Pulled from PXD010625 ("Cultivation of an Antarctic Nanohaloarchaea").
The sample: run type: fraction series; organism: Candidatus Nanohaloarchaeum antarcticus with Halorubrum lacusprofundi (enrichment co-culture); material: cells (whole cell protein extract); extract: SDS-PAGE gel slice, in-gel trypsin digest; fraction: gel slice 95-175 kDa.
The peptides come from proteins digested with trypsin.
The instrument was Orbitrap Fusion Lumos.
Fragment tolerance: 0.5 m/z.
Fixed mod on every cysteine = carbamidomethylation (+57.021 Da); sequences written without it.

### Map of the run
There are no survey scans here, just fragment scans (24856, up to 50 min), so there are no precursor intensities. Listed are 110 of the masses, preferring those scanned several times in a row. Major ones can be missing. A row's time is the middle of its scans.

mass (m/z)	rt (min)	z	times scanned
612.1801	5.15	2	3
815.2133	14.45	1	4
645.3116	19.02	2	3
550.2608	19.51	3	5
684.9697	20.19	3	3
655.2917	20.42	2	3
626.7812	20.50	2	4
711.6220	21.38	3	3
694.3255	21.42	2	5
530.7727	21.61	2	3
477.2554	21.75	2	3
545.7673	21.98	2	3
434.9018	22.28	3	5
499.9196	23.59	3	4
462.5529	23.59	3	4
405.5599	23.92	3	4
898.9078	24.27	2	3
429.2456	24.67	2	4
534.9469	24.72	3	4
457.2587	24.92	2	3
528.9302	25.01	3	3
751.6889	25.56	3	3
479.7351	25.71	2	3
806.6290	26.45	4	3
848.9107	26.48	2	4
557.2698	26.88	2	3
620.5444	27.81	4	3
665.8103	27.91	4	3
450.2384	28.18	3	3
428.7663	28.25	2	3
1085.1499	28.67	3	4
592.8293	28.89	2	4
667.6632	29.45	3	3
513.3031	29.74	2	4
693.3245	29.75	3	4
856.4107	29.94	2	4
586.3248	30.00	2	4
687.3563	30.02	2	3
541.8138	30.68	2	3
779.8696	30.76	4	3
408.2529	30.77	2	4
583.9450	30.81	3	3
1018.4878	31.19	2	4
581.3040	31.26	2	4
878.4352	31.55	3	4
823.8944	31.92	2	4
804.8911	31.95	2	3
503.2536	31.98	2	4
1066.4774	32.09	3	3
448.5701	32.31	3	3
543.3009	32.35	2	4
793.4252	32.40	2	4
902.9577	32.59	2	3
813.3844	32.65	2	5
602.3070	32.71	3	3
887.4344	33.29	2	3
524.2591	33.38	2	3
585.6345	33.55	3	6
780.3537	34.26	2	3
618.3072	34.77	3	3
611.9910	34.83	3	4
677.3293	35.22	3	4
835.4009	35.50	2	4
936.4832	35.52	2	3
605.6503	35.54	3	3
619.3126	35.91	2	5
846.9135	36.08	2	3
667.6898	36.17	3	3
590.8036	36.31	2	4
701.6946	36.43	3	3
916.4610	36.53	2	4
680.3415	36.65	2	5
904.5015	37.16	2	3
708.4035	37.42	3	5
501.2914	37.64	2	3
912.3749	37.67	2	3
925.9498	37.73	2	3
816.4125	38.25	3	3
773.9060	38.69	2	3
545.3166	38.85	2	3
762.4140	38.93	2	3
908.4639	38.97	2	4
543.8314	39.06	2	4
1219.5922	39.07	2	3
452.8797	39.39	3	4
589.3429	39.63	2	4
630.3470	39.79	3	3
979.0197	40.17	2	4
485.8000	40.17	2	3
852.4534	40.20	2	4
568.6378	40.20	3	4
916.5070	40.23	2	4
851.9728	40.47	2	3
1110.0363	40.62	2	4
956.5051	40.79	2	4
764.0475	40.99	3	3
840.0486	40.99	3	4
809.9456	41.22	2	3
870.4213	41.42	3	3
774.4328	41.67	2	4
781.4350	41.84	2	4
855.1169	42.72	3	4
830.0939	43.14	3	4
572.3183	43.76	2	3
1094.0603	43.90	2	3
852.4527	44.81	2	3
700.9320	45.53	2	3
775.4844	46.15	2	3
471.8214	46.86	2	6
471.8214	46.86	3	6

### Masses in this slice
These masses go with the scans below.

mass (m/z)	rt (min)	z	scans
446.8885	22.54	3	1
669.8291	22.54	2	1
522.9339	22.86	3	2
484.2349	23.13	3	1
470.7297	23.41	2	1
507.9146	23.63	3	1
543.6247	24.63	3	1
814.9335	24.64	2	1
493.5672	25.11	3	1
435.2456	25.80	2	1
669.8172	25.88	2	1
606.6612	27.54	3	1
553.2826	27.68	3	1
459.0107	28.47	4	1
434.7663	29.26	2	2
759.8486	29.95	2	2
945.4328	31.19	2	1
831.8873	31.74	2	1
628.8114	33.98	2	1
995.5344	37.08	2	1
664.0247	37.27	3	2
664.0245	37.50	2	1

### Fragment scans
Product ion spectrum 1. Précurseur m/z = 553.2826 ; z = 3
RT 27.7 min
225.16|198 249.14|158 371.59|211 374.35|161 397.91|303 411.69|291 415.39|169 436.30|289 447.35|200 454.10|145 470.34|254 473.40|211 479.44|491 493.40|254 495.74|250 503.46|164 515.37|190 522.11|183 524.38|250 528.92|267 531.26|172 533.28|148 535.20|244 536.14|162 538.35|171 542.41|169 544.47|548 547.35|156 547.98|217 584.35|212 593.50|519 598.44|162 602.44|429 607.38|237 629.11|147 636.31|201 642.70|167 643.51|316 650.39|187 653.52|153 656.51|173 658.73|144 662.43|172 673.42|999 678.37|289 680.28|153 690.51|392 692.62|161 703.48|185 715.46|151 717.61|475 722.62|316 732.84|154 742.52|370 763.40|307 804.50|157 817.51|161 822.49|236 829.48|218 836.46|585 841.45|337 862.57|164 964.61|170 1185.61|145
Fragment ions:
y(3)	374.35
y(4)	473.40
y(5)	602.44
y(6)	673.42
y(7)	836.46
y(11) 2+	653.52
y(12) 2+	717.61
b(2)	225.16
b(6)	636.31
b(7)	822.49
b(7) 2+	411.69
b(8) 2+	493.40
b(9) 2+	528.92
b(10)	1185.61
b(10) 2+	593.50
b(12) 2+	692.62
y(5)-H2O or b(10)-H2O 2+	584.35
precursor-H2O 3+	547.35
Peptide: SHKPGEWYAEVVQK
How sure: secure

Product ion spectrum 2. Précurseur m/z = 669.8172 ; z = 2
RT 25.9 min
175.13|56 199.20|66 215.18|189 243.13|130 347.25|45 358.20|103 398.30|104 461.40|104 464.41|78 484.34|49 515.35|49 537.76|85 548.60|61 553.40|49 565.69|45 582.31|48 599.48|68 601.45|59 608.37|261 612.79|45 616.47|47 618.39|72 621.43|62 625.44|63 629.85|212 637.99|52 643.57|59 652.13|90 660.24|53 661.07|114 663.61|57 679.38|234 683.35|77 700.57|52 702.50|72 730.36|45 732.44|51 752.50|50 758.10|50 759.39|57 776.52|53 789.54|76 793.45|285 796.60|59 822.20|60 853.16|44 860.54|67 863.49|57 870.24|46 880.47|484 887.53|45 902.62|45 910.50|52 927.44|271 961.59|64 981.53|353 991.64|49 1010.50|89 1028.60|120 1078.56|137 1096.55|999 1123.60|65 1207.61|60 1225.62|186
Fragment ions:
y(1)	175.13
y(3)	347.25
y(4)	461.40
y(5)	608.37
y(6)	679.38
y(7)	793.45
y(8)	880.47
y(9)	981.53
y(10)	1096.55
y(11)	1225.62
b(2)	243.13
b(3)	358.20
b(6)	660.24
y(8)-NH3	863.49
y(10)-H2O	1078.56
y(11)-H2O	1207.61
b(8)-H2O	860.54
a(2)	215.18
precursor-H2O 2+	661.07
Peptide: LEDTSNAFNTAR
How sure: secure

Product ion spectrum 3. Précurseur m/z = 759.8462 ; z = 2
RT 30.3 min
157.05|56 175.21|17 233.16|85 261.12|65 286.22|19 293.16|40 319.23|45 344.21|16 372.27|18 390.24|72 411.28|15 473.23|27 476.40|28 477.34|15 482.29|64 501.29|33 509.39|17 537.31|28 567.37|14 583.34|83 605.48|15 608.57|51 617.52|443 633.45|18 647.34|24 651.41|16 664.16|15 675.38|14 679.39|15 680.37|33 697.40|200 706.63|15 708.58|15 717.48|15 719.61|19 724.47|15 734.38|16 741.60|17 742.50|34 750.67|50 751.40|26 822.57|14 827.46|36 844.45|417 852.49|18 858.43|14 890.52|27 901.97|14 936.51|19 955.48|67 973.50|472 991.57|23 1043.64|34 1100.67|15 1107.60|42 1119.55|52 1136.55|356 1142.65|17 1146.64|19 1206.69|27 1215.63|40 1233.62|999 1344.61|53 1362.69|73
Fragment ions:
y(1)	175.21
y(3)	319.23
y(4)	482.29
y(5)	583.34
y(6)	697.40
y(7)	844.45
y(8)	973.50
y(9)	1136.55
y(10)	1233.62
y(10) 2+	617.52
y(11)	1362.69
b(6)	675.38
b(8)	936.51
y(6)-NH3	680.37
y(7)-NH3	827.46
y(8)-H2O	955.48
y(9)-NH3	1119.55
y(10)-H2O	1215.63
a(6)	647.34
Peptide: GVEPYEFNTYGSR
How sure: secure

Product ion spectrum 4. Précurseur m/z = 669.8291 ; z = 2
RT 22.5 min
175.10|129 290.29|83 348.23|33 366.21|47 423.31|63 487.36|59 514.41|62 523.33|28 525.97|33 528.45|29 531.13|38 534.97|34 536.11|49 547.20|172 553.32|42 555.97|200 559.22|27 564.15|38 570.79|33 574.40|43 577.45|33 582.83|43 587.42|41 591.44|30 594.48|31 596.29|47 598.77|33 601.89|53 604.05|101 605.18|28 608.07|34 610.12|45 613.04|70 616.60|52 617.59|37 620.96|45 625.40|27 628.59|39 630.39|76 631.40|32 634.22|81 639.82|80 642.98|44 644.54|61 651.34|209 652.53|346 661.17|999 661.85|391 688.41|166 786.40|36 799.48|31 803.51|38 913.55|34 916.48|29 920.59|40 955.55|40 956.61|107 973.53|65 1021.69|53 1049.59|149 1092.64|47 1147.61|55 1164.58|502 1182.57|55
Fragment ions:
y(1)	175.10
y(2)	290.29
y(5)	688.41
y(6)	803.51
y(7)	916.48
y(8)	973.53
y(8) 2+	487.36
y(9) 2+	555.97
b(3)	366.21
b(4)	423.31
b(6)	651.34
b(8)	920.59
b(9)	1049.59
b(10)	1164.58
y(6)-NH3	786.40
y(8)-H2O	955.55
y(8)-NH3	956.61
y(9)-H2O	1092.64
y(10)-H2O 2+	604.05
b(3)-H2O	348.23
b(6)-NH3	634.22
b(10)-NH3	1147.61
precursor-H2O 2+	661.17
Peptide: NNHGIDLREDR
How sure: secure

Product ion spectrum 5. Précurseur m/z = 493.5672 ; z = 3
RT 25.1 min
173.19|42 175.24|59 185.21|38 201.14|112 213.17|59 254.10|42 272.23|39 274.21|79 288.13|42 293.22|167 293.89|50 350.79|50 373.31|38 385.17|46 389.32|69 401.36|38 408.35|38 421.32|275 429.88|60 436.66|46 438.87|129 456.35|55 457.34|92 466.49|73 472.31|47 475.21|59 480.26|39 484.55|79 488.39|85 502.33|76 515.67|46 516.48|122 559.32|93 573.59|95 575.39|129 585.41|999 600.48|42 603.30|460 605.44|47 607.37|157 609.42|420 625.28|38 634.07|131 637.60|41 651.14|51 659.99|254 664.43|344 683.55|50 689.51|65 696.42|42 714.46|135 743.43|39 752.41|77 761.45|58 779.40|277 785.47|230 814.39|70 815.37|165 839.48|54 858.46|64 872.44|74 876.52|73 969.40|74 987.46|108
Fragment ions:
y(1)	175.24
y(2)	274.21
y(3)	421.32
y(5)	607.37
y(6)	664.43
y(7)	779.40
y(8)	876.52
y(8) 2+	438.87
y(12) 2+	689.51
b(4)	502.33
b(6) 2+	350.79
b(7)	815.37
b(7) 2+	408.35
b(8)	872.44
b(9)	987.46
y(8)-H2O	858.46
b(2)-H2O	213.17
b(9)-H2O	969.40
a(5)	575.39
b(5) or b(11) 2+	603.30
Peptide: TERDTPDGDAFVR
How sure: secure

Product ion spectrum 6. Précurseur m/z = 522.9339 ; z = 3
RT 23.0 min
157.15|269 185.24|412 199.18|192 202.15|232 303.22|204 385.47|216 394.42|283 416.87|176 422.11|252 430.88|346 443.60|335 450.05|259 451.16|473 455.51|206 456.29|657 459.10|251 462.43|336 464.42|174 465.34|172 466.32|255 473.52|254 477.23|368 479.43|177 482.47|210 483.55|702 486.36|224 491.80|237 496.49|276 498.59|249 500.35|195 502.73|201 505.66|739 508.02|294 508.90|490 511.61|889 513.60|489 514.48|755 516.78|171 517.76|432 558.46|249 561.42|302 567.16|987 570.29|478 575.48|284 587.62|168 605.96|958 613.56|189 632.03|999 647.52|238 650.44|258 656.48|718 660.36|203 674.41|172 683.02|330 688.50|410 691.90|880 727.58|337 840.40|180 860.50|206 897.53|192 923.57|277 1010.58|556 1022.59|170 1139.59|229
Fragment ions: no ion series assigned
Peptide: none found

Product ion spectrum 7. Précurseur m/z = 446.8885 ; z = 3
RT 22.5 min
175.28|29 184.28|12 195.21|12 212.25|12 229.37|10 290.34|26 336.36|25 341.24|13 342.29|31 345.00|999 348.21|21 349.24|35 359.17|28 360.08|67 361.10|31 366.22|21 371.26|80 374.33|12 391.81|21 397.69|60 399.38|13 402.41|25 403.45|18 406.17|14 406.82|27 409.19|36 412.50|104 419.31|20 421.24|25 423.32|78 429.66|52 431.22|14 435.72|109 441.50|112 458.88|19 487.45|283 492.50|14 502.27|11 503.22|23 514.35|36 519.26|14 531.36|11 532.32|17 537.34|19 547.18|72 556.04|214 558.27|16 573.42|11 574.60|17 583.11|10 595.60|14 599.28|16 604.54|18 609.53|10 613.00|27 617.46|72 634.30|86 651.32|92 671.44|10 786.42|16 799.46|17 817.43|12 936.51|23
Same neutral mass as scan 4, at another charge and at about the same time. The peaks in common include that scan's b(3), b(4), b(6), y(1), y(2), y(8) 2+ and y(9) 2+.
Fragment ions:
y(1)	175.28
y(2)	290.34
y(5) 2+	345.00
y(8) 2+	487.45
y(9) 2+	556.04
y(9) 3+	371.26
y(10) 2+	613.00
y(10) 3+	409.19
b(3)	366.22
b(4)	423.32
b(6)	651.32
b(3)-H2O	348.21
b(3)-NH3	349.24
b(6)-NH3	634.30
Peptide: NNHGIDLREDR
How sure: secure

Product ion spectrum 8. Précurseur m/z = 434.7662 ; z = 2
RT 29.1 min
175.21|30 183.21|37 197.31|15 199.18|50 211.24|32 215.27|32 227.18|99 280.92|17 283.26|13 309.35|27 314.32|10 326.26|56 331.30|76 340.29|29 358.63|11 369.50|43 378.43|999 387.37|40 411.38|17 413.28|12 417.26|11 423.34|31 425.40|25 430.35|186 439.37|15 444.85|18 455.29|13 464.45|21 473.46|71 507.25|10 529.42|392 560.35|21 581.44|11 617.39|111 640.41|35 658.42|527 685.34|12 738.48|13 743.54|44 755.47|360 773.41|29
Fragment ions:
y(1)	175.21
y(3)	331.30
y(4)	430.35
y(5)	529.42
y(6)	658.42
y(7)	755.47
y(7) 2+	378.43
b(2)	211.24
b(3)	340.29
b(4)	439.37
y(6)-H2O	640.41
a(2)	183.21
Peptide: LPEVVGVR
How sure: secure

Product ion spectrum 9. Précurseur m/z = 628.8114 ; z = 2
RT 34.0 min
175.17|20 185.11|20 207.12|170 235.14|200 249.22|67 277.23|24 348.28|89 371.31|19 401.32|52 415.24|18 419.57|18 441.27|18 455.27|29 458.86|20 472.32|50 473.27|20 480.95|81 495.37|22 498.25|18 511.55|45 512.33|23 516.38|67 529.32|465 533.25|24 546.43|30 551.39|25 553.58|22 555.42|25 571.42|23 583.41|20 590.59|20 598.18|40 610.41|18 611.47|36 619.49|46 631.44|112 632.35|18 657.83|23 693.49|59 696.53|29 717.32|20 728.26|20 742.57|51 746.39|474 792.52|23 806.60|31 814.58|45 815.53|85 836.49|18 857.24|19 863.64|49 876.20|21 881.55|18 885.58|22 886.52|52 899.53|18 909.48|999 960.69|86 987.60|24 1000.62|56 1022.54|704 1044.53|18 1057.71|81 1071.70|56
Fragment ions:
y(1)	175.17
y(3)	401.32
y(4)	516.38
y(5)	631.44
y(6)	746.39
y(7)	909.48
y(7) 2+	455.27
y(8)	1022.54
b(2)	235.14
b(3)	348.28
a(2)	207.12
y(5) isotope	632.35
Peptide: AYLYDDDLLR
How sure: secure

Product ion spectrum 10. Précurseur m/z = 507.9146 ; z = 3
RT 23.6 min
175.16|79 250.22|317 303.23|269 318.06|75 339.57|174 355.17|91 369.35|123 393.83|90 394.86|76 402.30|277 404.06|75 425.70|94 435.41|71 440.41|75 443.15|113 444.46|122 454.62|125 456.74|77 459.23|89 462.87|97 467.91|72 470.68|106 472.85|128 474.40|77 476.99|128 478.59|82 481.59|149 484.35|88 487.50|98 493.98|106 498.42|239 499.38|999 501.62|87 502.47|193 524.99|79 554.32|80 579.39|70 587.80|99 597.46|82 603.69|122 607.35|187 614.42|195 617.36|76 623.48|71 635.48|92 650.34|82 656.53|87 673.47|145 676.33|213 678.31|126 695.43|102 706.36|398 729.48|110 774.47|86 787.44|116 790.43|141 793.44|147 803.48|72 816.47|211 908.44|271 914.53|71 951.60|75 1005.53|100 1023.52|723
Fragment ions:
y(1)	175.16
y(3)	303.23
y(4)	402.30
y(5)	499.38
y(5) 2+	250.22
y(6)	614.42
y(7)	729.48
y(8)	816.47
b(5)	607.35
b(6)	706.36
b(7)	793.44
b(8)	908.44
b(9)	1023.52
y(12)-H2O 2+	635.48
a(5)	579.39
Peptide: AYRESVSDDPVAGR
How sure: secure

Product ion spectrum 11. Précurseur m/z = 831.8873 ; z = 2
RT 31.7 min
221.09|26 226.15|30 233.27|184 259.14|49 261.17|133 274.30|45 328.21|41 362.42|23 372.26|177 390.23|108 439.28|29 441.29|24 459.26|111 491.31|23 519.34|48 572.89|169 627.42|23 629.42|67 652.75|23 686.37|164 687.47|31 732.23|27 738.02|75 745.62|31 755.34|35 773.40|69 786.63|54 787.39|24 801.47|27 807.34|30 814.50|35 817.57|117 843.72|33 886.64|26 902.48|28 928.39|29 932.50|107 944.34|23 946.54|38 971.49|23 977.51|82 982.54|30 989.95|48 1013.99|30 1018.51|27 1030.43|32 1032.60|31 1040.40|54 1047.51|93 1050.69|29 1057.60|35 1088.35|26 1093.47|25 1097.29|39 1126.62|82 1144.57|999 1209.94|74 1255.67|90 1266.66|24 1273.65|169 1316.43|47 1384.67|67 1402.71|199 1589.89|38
Fragment ions:
y(4)	459.26
y(6)	629.42
y(7)	686.37
y(8)	817.57
y(9)	932.50
y(10)	1047.51
y(11)	1144.57
y(11) 2+	572.89
y(12)	1273.65
y(13)	1402.71
b(2)	261.17
b(3)	390.23
b(4)	519.34
b(8)	977.51
y(4)-H2O	441.29
y(10)-NH3	1030.43
y(11)-H2O	1126.62
y(12)-H2O	1255.67
y(13)-H2O	1384.67
a(2)	233.27
a(4)	491.31
y(3) or b(3)-H2O	372.26
y(7) isotope	687.47
Peptide: FLEEPDDMGGLSPQK
How sure: secure

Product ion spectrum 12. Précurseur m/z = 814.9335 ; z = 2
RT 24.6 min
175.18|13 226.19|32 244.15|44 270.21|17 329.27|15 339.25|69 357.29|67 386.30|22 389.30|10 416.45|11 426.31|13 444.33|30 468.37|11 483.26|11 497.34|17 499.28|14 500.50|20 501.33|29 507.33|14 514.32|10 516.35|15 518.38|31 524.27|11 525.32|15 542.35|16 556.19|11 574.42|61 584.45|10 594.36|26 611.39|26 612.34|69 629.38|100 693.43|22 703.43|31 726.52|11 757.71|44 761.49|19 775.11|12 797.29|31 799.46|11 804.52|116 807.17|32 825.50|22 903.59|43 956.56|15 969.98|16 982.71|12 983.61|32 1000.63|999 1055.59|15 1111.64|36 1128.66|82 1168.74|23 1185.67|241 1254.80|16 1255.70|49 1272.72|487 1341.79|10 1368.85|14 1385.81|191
Fragment ions:
y(1)	175.18
y(3)	389.30
y(5)	574.42
y(6)	703.43
y(7)	804.52
y(8)	903.59
y(9)	1000.63
y(10)	1128.66
y(11)	1185.67
y(12)	1272.72
y(13)	1385.81
y(13) 2+	693.43
y(14) 2+	757.71
b(2)	244.15
b(3)	357.29
b(4)	444.33
b(5)	501.33
b(6)	629.38
b(8)	825.50
b(10)	1055.59
y(9)-NH3	983.61
y(10)-NH3	1111.64
y(11)-NH3	1168.74
y(12)-NH3	1255.70
b(2)-H2O	226.19
b(3)-H2O	339.25
b(6)-H2O	611.39
b(6)-NH3	612.34
Peptide: DKLSGQPVTEGQTIR
How sure: secure

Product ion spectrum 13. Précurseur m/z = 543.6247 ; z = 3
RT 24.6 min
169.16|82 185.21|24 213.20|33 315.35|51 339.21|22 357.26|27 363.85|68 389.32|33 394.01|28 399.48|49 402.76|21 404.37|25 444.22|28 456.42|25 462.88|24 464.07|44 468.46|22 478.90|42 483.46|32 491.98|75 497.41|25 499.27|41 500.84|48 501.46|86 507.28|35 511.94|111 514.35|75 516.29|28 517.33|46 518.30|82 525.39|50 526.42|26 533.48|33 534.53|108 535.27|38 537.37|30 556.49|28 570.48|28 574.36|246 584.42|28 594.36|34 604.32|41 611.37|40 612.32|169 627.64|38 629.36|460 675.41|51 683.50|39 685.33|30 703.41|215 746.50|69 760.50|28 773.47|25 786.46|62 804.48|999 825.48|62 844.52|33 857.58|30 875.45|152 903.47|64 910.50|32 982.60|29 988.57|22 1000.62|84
The same neutral mass as scan 12, in a different charge state and at about the same time. The peaks in common include scan 12's b(6), b(8), y(3), y(5), y(6), y(7), y(8) and y(9).
Fragment ions:
y(3)	389.32
y(4)	517.33
y(5)	574.36
y(6)	703.41
y(7)	804.48
y(7) 2+	402.76
y(8)	903.47
y(9)	1000.62
y(9) 2+	500.84
b(3)	357.26
b(4)	444.22
b(6)	629.36
b(7) 2+	363.85
b(8)	825.48
b(3)-H2O	339.21
b(6)-H2O	611.37
Peptide: DKLSGQPVTEGQTIR
How sure: secure

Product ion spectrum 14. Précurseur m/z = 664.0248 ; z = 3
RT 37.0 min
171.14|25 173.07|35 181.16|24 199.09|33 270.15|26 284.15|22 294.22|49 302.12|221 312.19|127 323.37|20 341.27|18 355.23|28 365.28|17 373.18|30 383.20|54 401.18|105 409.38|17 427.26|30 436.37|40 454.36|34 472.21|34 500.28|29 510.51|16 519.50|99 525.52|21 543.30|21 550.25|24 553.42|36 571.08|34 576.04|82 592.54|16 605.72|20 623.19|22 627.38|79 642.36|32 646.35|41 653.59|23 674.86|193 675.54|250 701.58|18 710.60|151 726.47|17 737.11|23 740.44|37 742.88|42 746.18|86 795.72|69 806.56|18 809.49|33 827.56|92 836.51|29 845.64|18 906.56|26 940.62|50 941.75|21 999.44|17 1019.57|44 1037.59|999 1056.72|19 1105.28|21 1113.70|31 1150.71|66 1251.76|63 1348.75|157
Fragment ions:
y(2)	312.19
y(3)	427.26
y(5)	627.38
y(6)	740.44
y(7)	827.56
y(8)	940.62
y(9)	1037.59
y(9) 2+	519.50
y(10)	1150.71
y(10) 2+	576.04
y(11)	1251.76
y(12)	1348.75
y(12) 2+	674.86
y(13) 2+	710.60
y(14) 2+	746.18
y(15) 2+	795.72
b(2)	173.07
b(3)	302.12
b(4)	401.18
b(5)	500.28
b(7)	642.36
y(2)-H2O	294.22
y(7)-H2O	809.49
y(9)-H2O	1019.57
b(3)-H2O	284.15
b(4)-H2O	383.20
a(4)	373.18
a(6)	543.30
y(8) isotope	941.75
Peptide: DGEVVAAPTLPLSLSIDHR
How sure: secure

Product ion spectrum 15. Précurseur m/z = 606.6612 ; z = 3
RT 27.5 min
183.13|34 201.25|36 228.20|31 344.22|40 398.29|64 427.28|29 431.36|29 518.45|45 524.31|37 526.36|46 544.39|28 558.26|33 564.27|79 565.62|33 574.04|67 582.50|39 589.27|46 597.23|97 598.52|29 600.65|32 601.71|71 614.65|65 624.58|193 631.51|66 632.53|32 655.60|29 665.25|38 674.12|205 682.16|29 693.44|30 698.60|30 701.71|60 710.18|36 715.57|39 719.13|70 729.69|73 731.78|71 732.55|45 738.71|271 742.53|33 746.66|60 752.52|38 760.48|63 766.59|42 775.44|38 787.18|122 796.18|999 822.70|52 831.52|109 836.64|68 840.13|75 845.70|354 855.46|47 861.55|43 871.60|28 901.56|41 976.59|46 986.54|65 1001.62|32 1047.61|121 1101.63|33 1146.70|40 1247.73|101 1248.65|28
Fragment ions:
y(7)	861.55
y(8)	976.59
y(9)	1047.61
y(9) 2+	524.31
y(10)	1146.70
y(10) 2+	574.04
y(11)	1247.73
y(11) 2+	624.58
y(12) 2+	674.12
y(13) 2+	738.71
y(14) 2+	796.18
y(15) 2+	845.70
b(15) 2+ or y(14)-H2O 2+	787.18
y(11) isotope	1248.65
Peptide: GAVDEVTVADKKVEMVK
How sure: secure

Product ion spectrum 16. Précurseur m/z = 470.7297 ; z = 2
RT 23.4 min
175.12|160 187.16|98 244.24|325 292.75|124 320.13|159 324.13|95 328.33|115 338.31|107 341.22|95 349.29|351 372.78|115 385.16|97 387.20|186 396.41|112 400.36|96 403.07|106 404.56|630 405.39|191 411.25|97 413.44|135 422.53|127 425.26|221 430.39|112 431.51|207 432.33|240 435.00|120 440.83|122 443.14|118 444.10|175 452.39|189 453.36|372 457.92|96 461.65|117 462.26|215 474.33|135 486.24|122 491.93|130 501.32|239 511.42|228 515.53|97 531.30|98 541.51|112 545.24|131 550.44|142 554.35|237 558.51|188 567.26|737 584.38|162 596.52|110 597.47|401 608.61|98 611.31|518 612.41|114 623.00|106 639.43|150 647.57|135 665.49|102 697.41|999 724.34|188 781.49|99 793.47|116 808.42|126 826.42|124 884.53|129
Fragment ions: no ion series assigned
Peptide: unidentified

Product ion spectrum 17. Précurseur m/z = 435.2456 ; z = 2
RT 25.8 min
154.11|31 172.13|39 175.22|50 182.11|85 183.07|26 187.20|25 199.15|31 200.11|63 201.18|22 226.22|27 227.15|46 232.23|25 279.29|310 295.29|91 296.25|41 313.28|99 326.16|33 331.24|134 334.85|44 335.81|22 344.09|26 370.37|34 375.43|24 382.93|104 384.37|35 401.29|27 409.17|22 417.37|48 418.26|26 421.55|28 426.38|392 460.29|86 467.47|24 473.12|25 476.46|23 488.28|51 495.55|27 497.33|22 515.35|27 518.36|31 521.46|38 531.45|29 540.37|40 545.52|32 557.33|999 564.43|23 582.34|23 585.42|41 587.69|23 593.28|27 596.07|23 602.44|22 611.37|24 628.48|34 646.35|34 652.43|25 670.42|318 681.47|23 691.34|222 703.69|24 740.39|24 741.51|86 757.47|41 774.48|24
Fragment ions:
y(1)	175.22
y(2)	232.23
y(3)	331.24
y(4)	460.29
y(5)	557.33
y(5) 2+	279.29
y(6)	670.42
y(7)	741.51
b(2)	200.11
y(6)-H2O	652.43
b(2)-H2O	182.11
b(3)-H2O	295.29
a(2)	172.13
b(3) or y(3)-H2O	313.28
precursor-H2O 2+	426.38
Peptide: QALPEVGR
How sure: secure

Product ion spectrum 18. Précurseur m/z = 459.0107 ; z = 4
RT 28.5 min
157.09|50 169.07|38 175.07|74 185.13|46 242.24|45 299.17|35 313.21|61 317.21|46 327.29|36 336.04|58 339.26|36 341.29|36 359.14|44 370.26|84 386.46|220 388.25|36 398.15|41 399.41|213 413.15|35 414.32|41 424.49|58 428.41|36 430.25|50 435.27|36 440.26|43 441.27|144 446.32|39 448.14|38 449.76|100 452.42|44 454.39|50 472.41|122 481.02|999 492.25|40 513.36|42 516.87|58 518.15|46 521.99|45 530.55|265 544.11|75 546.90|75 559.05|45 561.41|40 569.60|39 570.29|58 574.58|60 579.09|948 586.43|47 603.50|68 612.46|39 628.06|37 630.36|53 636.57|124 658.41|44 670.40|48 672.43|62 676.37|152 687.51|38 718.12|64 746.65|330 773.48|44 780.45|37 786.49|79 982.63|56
Fragment ions:
y(1)	175.07
y(4)	513.36
y(8) 2+	481.02
y(9) 2+	530.55
y(10) 2+	579.09
y(10) 3+	386.46
y(11) 2+	636.57
y(12) 2+	718.12
y(13) 2+	746.65
b(2)	185.13
b(3)	242.24
b(4)	341.29
b(6)	561.41
b(7)	676.37
b(8)	773.48
a(5)	370.26
y(7) 2+ or y(3)-NH3	399.41
Peptide: LAGVGYDPVYGARPLKR with an M+1 precursor
How sure: secure

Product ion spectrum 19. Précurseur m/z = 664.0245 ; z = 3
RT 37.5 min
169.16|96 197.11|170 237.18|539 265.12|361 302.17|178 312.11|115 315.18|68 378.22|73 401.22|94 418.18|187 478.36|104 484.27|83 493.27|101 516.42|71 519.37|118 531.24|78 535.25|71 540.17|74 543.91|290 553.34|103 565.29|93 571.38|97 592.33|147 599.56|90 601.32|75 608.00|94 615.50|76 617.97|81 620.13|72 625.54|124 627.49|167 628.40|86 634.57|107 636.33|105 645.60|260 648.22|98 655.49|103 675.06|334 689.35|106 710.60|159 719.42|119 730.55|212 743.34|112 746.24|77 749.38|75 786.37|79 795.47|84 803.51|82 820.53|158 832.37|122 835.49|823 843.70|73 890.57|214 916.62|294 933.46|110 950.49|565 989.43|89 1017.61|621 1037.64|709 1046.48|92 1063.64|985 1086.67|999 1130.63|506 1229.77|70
Same precursor as scan 14 and at about the same time. Shared peaks include scan 14's y(2), y(5), y(9), y(9) 2+, y(12) 2+, y(13) 2+, y(14) 2+ and y(15) 2+.
Fragment ions:
y(2)	312.11
y(4)	540.17
y(5)	627.49
y(9)	1037.64
y(9) 2+	519.37
y(11) 3+	418.18
y(12) 2+	675.06
y(13) 2+	710.60
y(14) 2+	746.24
y(15) 2+	795.47
b(3)	302.17
b(4)	401.22
b(6)	571.38
y(15)-H2O 2+	786.37
b(6)-H2O	553.34
y(5) isotope	628.40
Peptide: DGEVVAAPTLPLSLSIDHR
How sure: secure

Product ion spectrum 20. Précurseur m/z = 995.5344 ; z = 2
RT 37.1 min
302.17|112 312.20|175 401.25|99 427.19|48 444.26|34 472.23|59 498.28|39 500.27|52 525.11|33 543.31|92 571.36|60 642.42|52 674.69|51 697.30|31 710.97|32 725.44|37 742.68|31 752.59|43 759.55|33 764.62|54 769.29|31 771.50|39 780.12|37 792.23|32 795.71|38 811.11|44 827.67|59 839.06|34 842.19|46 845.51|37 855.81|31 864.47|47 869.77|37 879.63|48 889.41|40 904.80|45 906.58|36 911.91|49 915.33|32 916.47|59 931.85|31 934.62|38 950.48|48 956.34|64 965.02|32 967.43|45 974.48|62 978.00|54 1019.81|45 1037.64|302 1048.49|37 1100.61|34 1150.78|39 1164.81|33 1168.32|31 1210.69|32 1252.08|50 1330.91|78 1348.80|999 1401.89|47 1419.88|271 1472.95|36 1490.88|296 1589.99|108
The same neutral mass as scan 14, at another charge and at about the same time. Recurring here: that scan's b(7), y(2), y(3), y(7), y(9), y(10), y(12) and y(15) 2+.
Fragment ions:
y(2)	312.20
y(3)	427.19
y(7)	827.67
y(9)	1037.64
y(10)	1150.78
y(12)	1348.80
y(13)	1419.88
y(14)	1490.88
y(15)	1589.99
y(15) 2+	795.71
b(3)	302.17
b(4)	401.25
b(5)	500.27
b(6)	571.36
b(7)	642.42
y(12)-H2O	1330.91
y(13)-H2O	1401.89
y(14)-H2O	1472.95
a(5)	472.23
a(6)	543.31
Peptide: DGEVVAAPTLPLSLSIDHR
How sure: secure

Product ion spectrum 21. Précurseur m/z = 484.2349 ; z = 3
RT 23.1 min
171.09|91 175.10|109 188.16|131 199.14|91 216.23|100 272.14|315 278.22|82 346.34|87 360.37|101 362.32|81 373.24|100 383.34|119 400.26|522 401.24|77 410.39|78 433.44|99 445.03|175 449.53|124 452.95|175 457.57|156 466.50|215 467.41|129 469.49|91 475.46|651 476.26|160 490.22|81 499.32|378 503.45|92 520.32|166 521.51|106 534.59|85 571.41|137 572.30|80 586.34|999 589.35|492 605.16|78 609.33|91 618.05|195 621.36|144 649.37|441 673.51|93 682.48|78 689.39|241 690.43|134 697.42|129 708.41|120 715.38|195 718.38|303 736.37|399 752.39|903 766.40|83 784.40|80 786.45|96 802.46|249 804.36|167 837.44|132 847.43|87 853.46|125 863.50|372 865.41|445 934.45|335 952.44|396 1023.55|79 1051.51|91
Fragment ions:
y(1)	175.10
y(2)	272.14
y(3)	400.26
y(4)	499.32
y(5)	586.34
y(6)	715.38
y(7)	802.46
y(8) 2+	466.50
y(10) 2+	618.05
y(11) 2+	682.48
b(3)	373.24
b(4)	520.32
b(5)	649.37
b(6)	736.37
b(7)	865.41
b(7) 2+	433.44
b(8)	952.44
b(9)	1051.51
y(6)-H2O	697.42
y(7)-H2O	784.40
y(11)-H2O 2+	673.51
b(2)-H2O	199.14
b(6)-H2O	718.38
b(7)-H2O	847.43
b(8)-H2O	934.45
a(5)	621.36
a(9)	1023.55
y(3) isotope	401.24
Peptide: SERFESESVQPR
How sure: secure

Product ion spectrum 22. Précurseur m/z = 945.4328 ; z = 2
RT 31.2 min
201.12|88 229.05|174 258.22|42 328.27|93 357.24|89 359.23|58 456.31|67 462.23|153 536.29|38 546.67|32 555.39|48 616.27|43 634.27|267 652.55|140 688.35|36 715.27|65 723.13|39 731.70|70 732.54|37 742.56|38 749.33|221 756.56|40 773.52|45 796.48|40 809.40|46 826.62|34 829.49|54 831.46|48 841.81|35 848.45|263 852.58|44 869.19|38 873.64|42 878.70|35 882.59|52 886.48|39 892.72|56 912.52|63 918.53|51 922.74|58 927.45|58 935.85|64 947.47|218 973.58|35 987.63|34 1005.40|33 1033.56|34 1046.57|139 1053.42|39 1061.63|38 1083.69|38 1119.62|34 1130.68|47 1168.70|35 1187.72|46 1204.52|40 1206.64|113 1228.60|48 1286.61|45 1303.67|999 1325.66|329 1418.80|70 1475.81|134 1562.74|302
Fragment ions:
y(4)	462.23
y(6)	634.27
y(7)	749.33
y(8)	848.45
y(9)	947.47
y(10)	1046.57
y(11)	1206.64
y(12)	1303.67
y(12) 2+	652.55
y(13)	1418.80
y(14)	1475.81
y(15)	1562.74
b(2)	229.05
b(3)	328.27
y(6)-H2O	616.27
y(12)-NH3	1286.61
a(2)	201.12
a(12)	1228.60
Peptide: DLVSGDPCVVVDGDGTER
How sure: secure

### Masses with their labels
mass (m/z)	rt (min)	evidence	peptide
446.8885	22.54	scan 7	NNHGIDLREDR
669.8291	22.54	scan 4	NNHGIDLREDR
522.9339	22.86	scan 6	unlabelled
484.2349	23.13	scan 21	SERFESESVQPR
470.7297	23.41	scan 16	unlabelled
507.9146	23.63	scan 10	AYRESVSDDPVAGR
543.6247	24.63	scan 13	DKLSGQPVTEGQTIR
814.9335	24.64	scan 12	DKLSGQPVTEGQTIR
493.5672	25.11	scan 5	TERDTPDGDAFVR
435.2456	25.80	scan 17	QALPEVGR
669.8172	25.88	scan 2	LEDTSNAFNTAR
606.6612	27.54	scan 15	GAVDEVTVADKKVEMVK
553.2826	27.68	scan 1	SHKPGEWYAEVVQK
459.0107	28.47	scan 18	LAGVGYDPVYGARPLKR with an M+1 precursor
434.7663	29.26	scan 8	LPEVVGVR
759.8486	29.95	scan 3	GVEPYEFNTYGSR
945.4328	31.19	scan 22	DLVSGDPCVVVDGDGTER
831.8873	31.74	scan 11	FLEEPDDMGGLSPQK
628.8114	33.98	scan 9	AYLYDDDLLR
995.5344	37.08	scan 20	DGEVVAAPTLPLSLSIDHR
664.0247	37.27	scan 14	DGEVVAAPTLPLSLSIDHR
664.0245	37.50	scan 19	DGEVVAAPTLPLSLSIDHR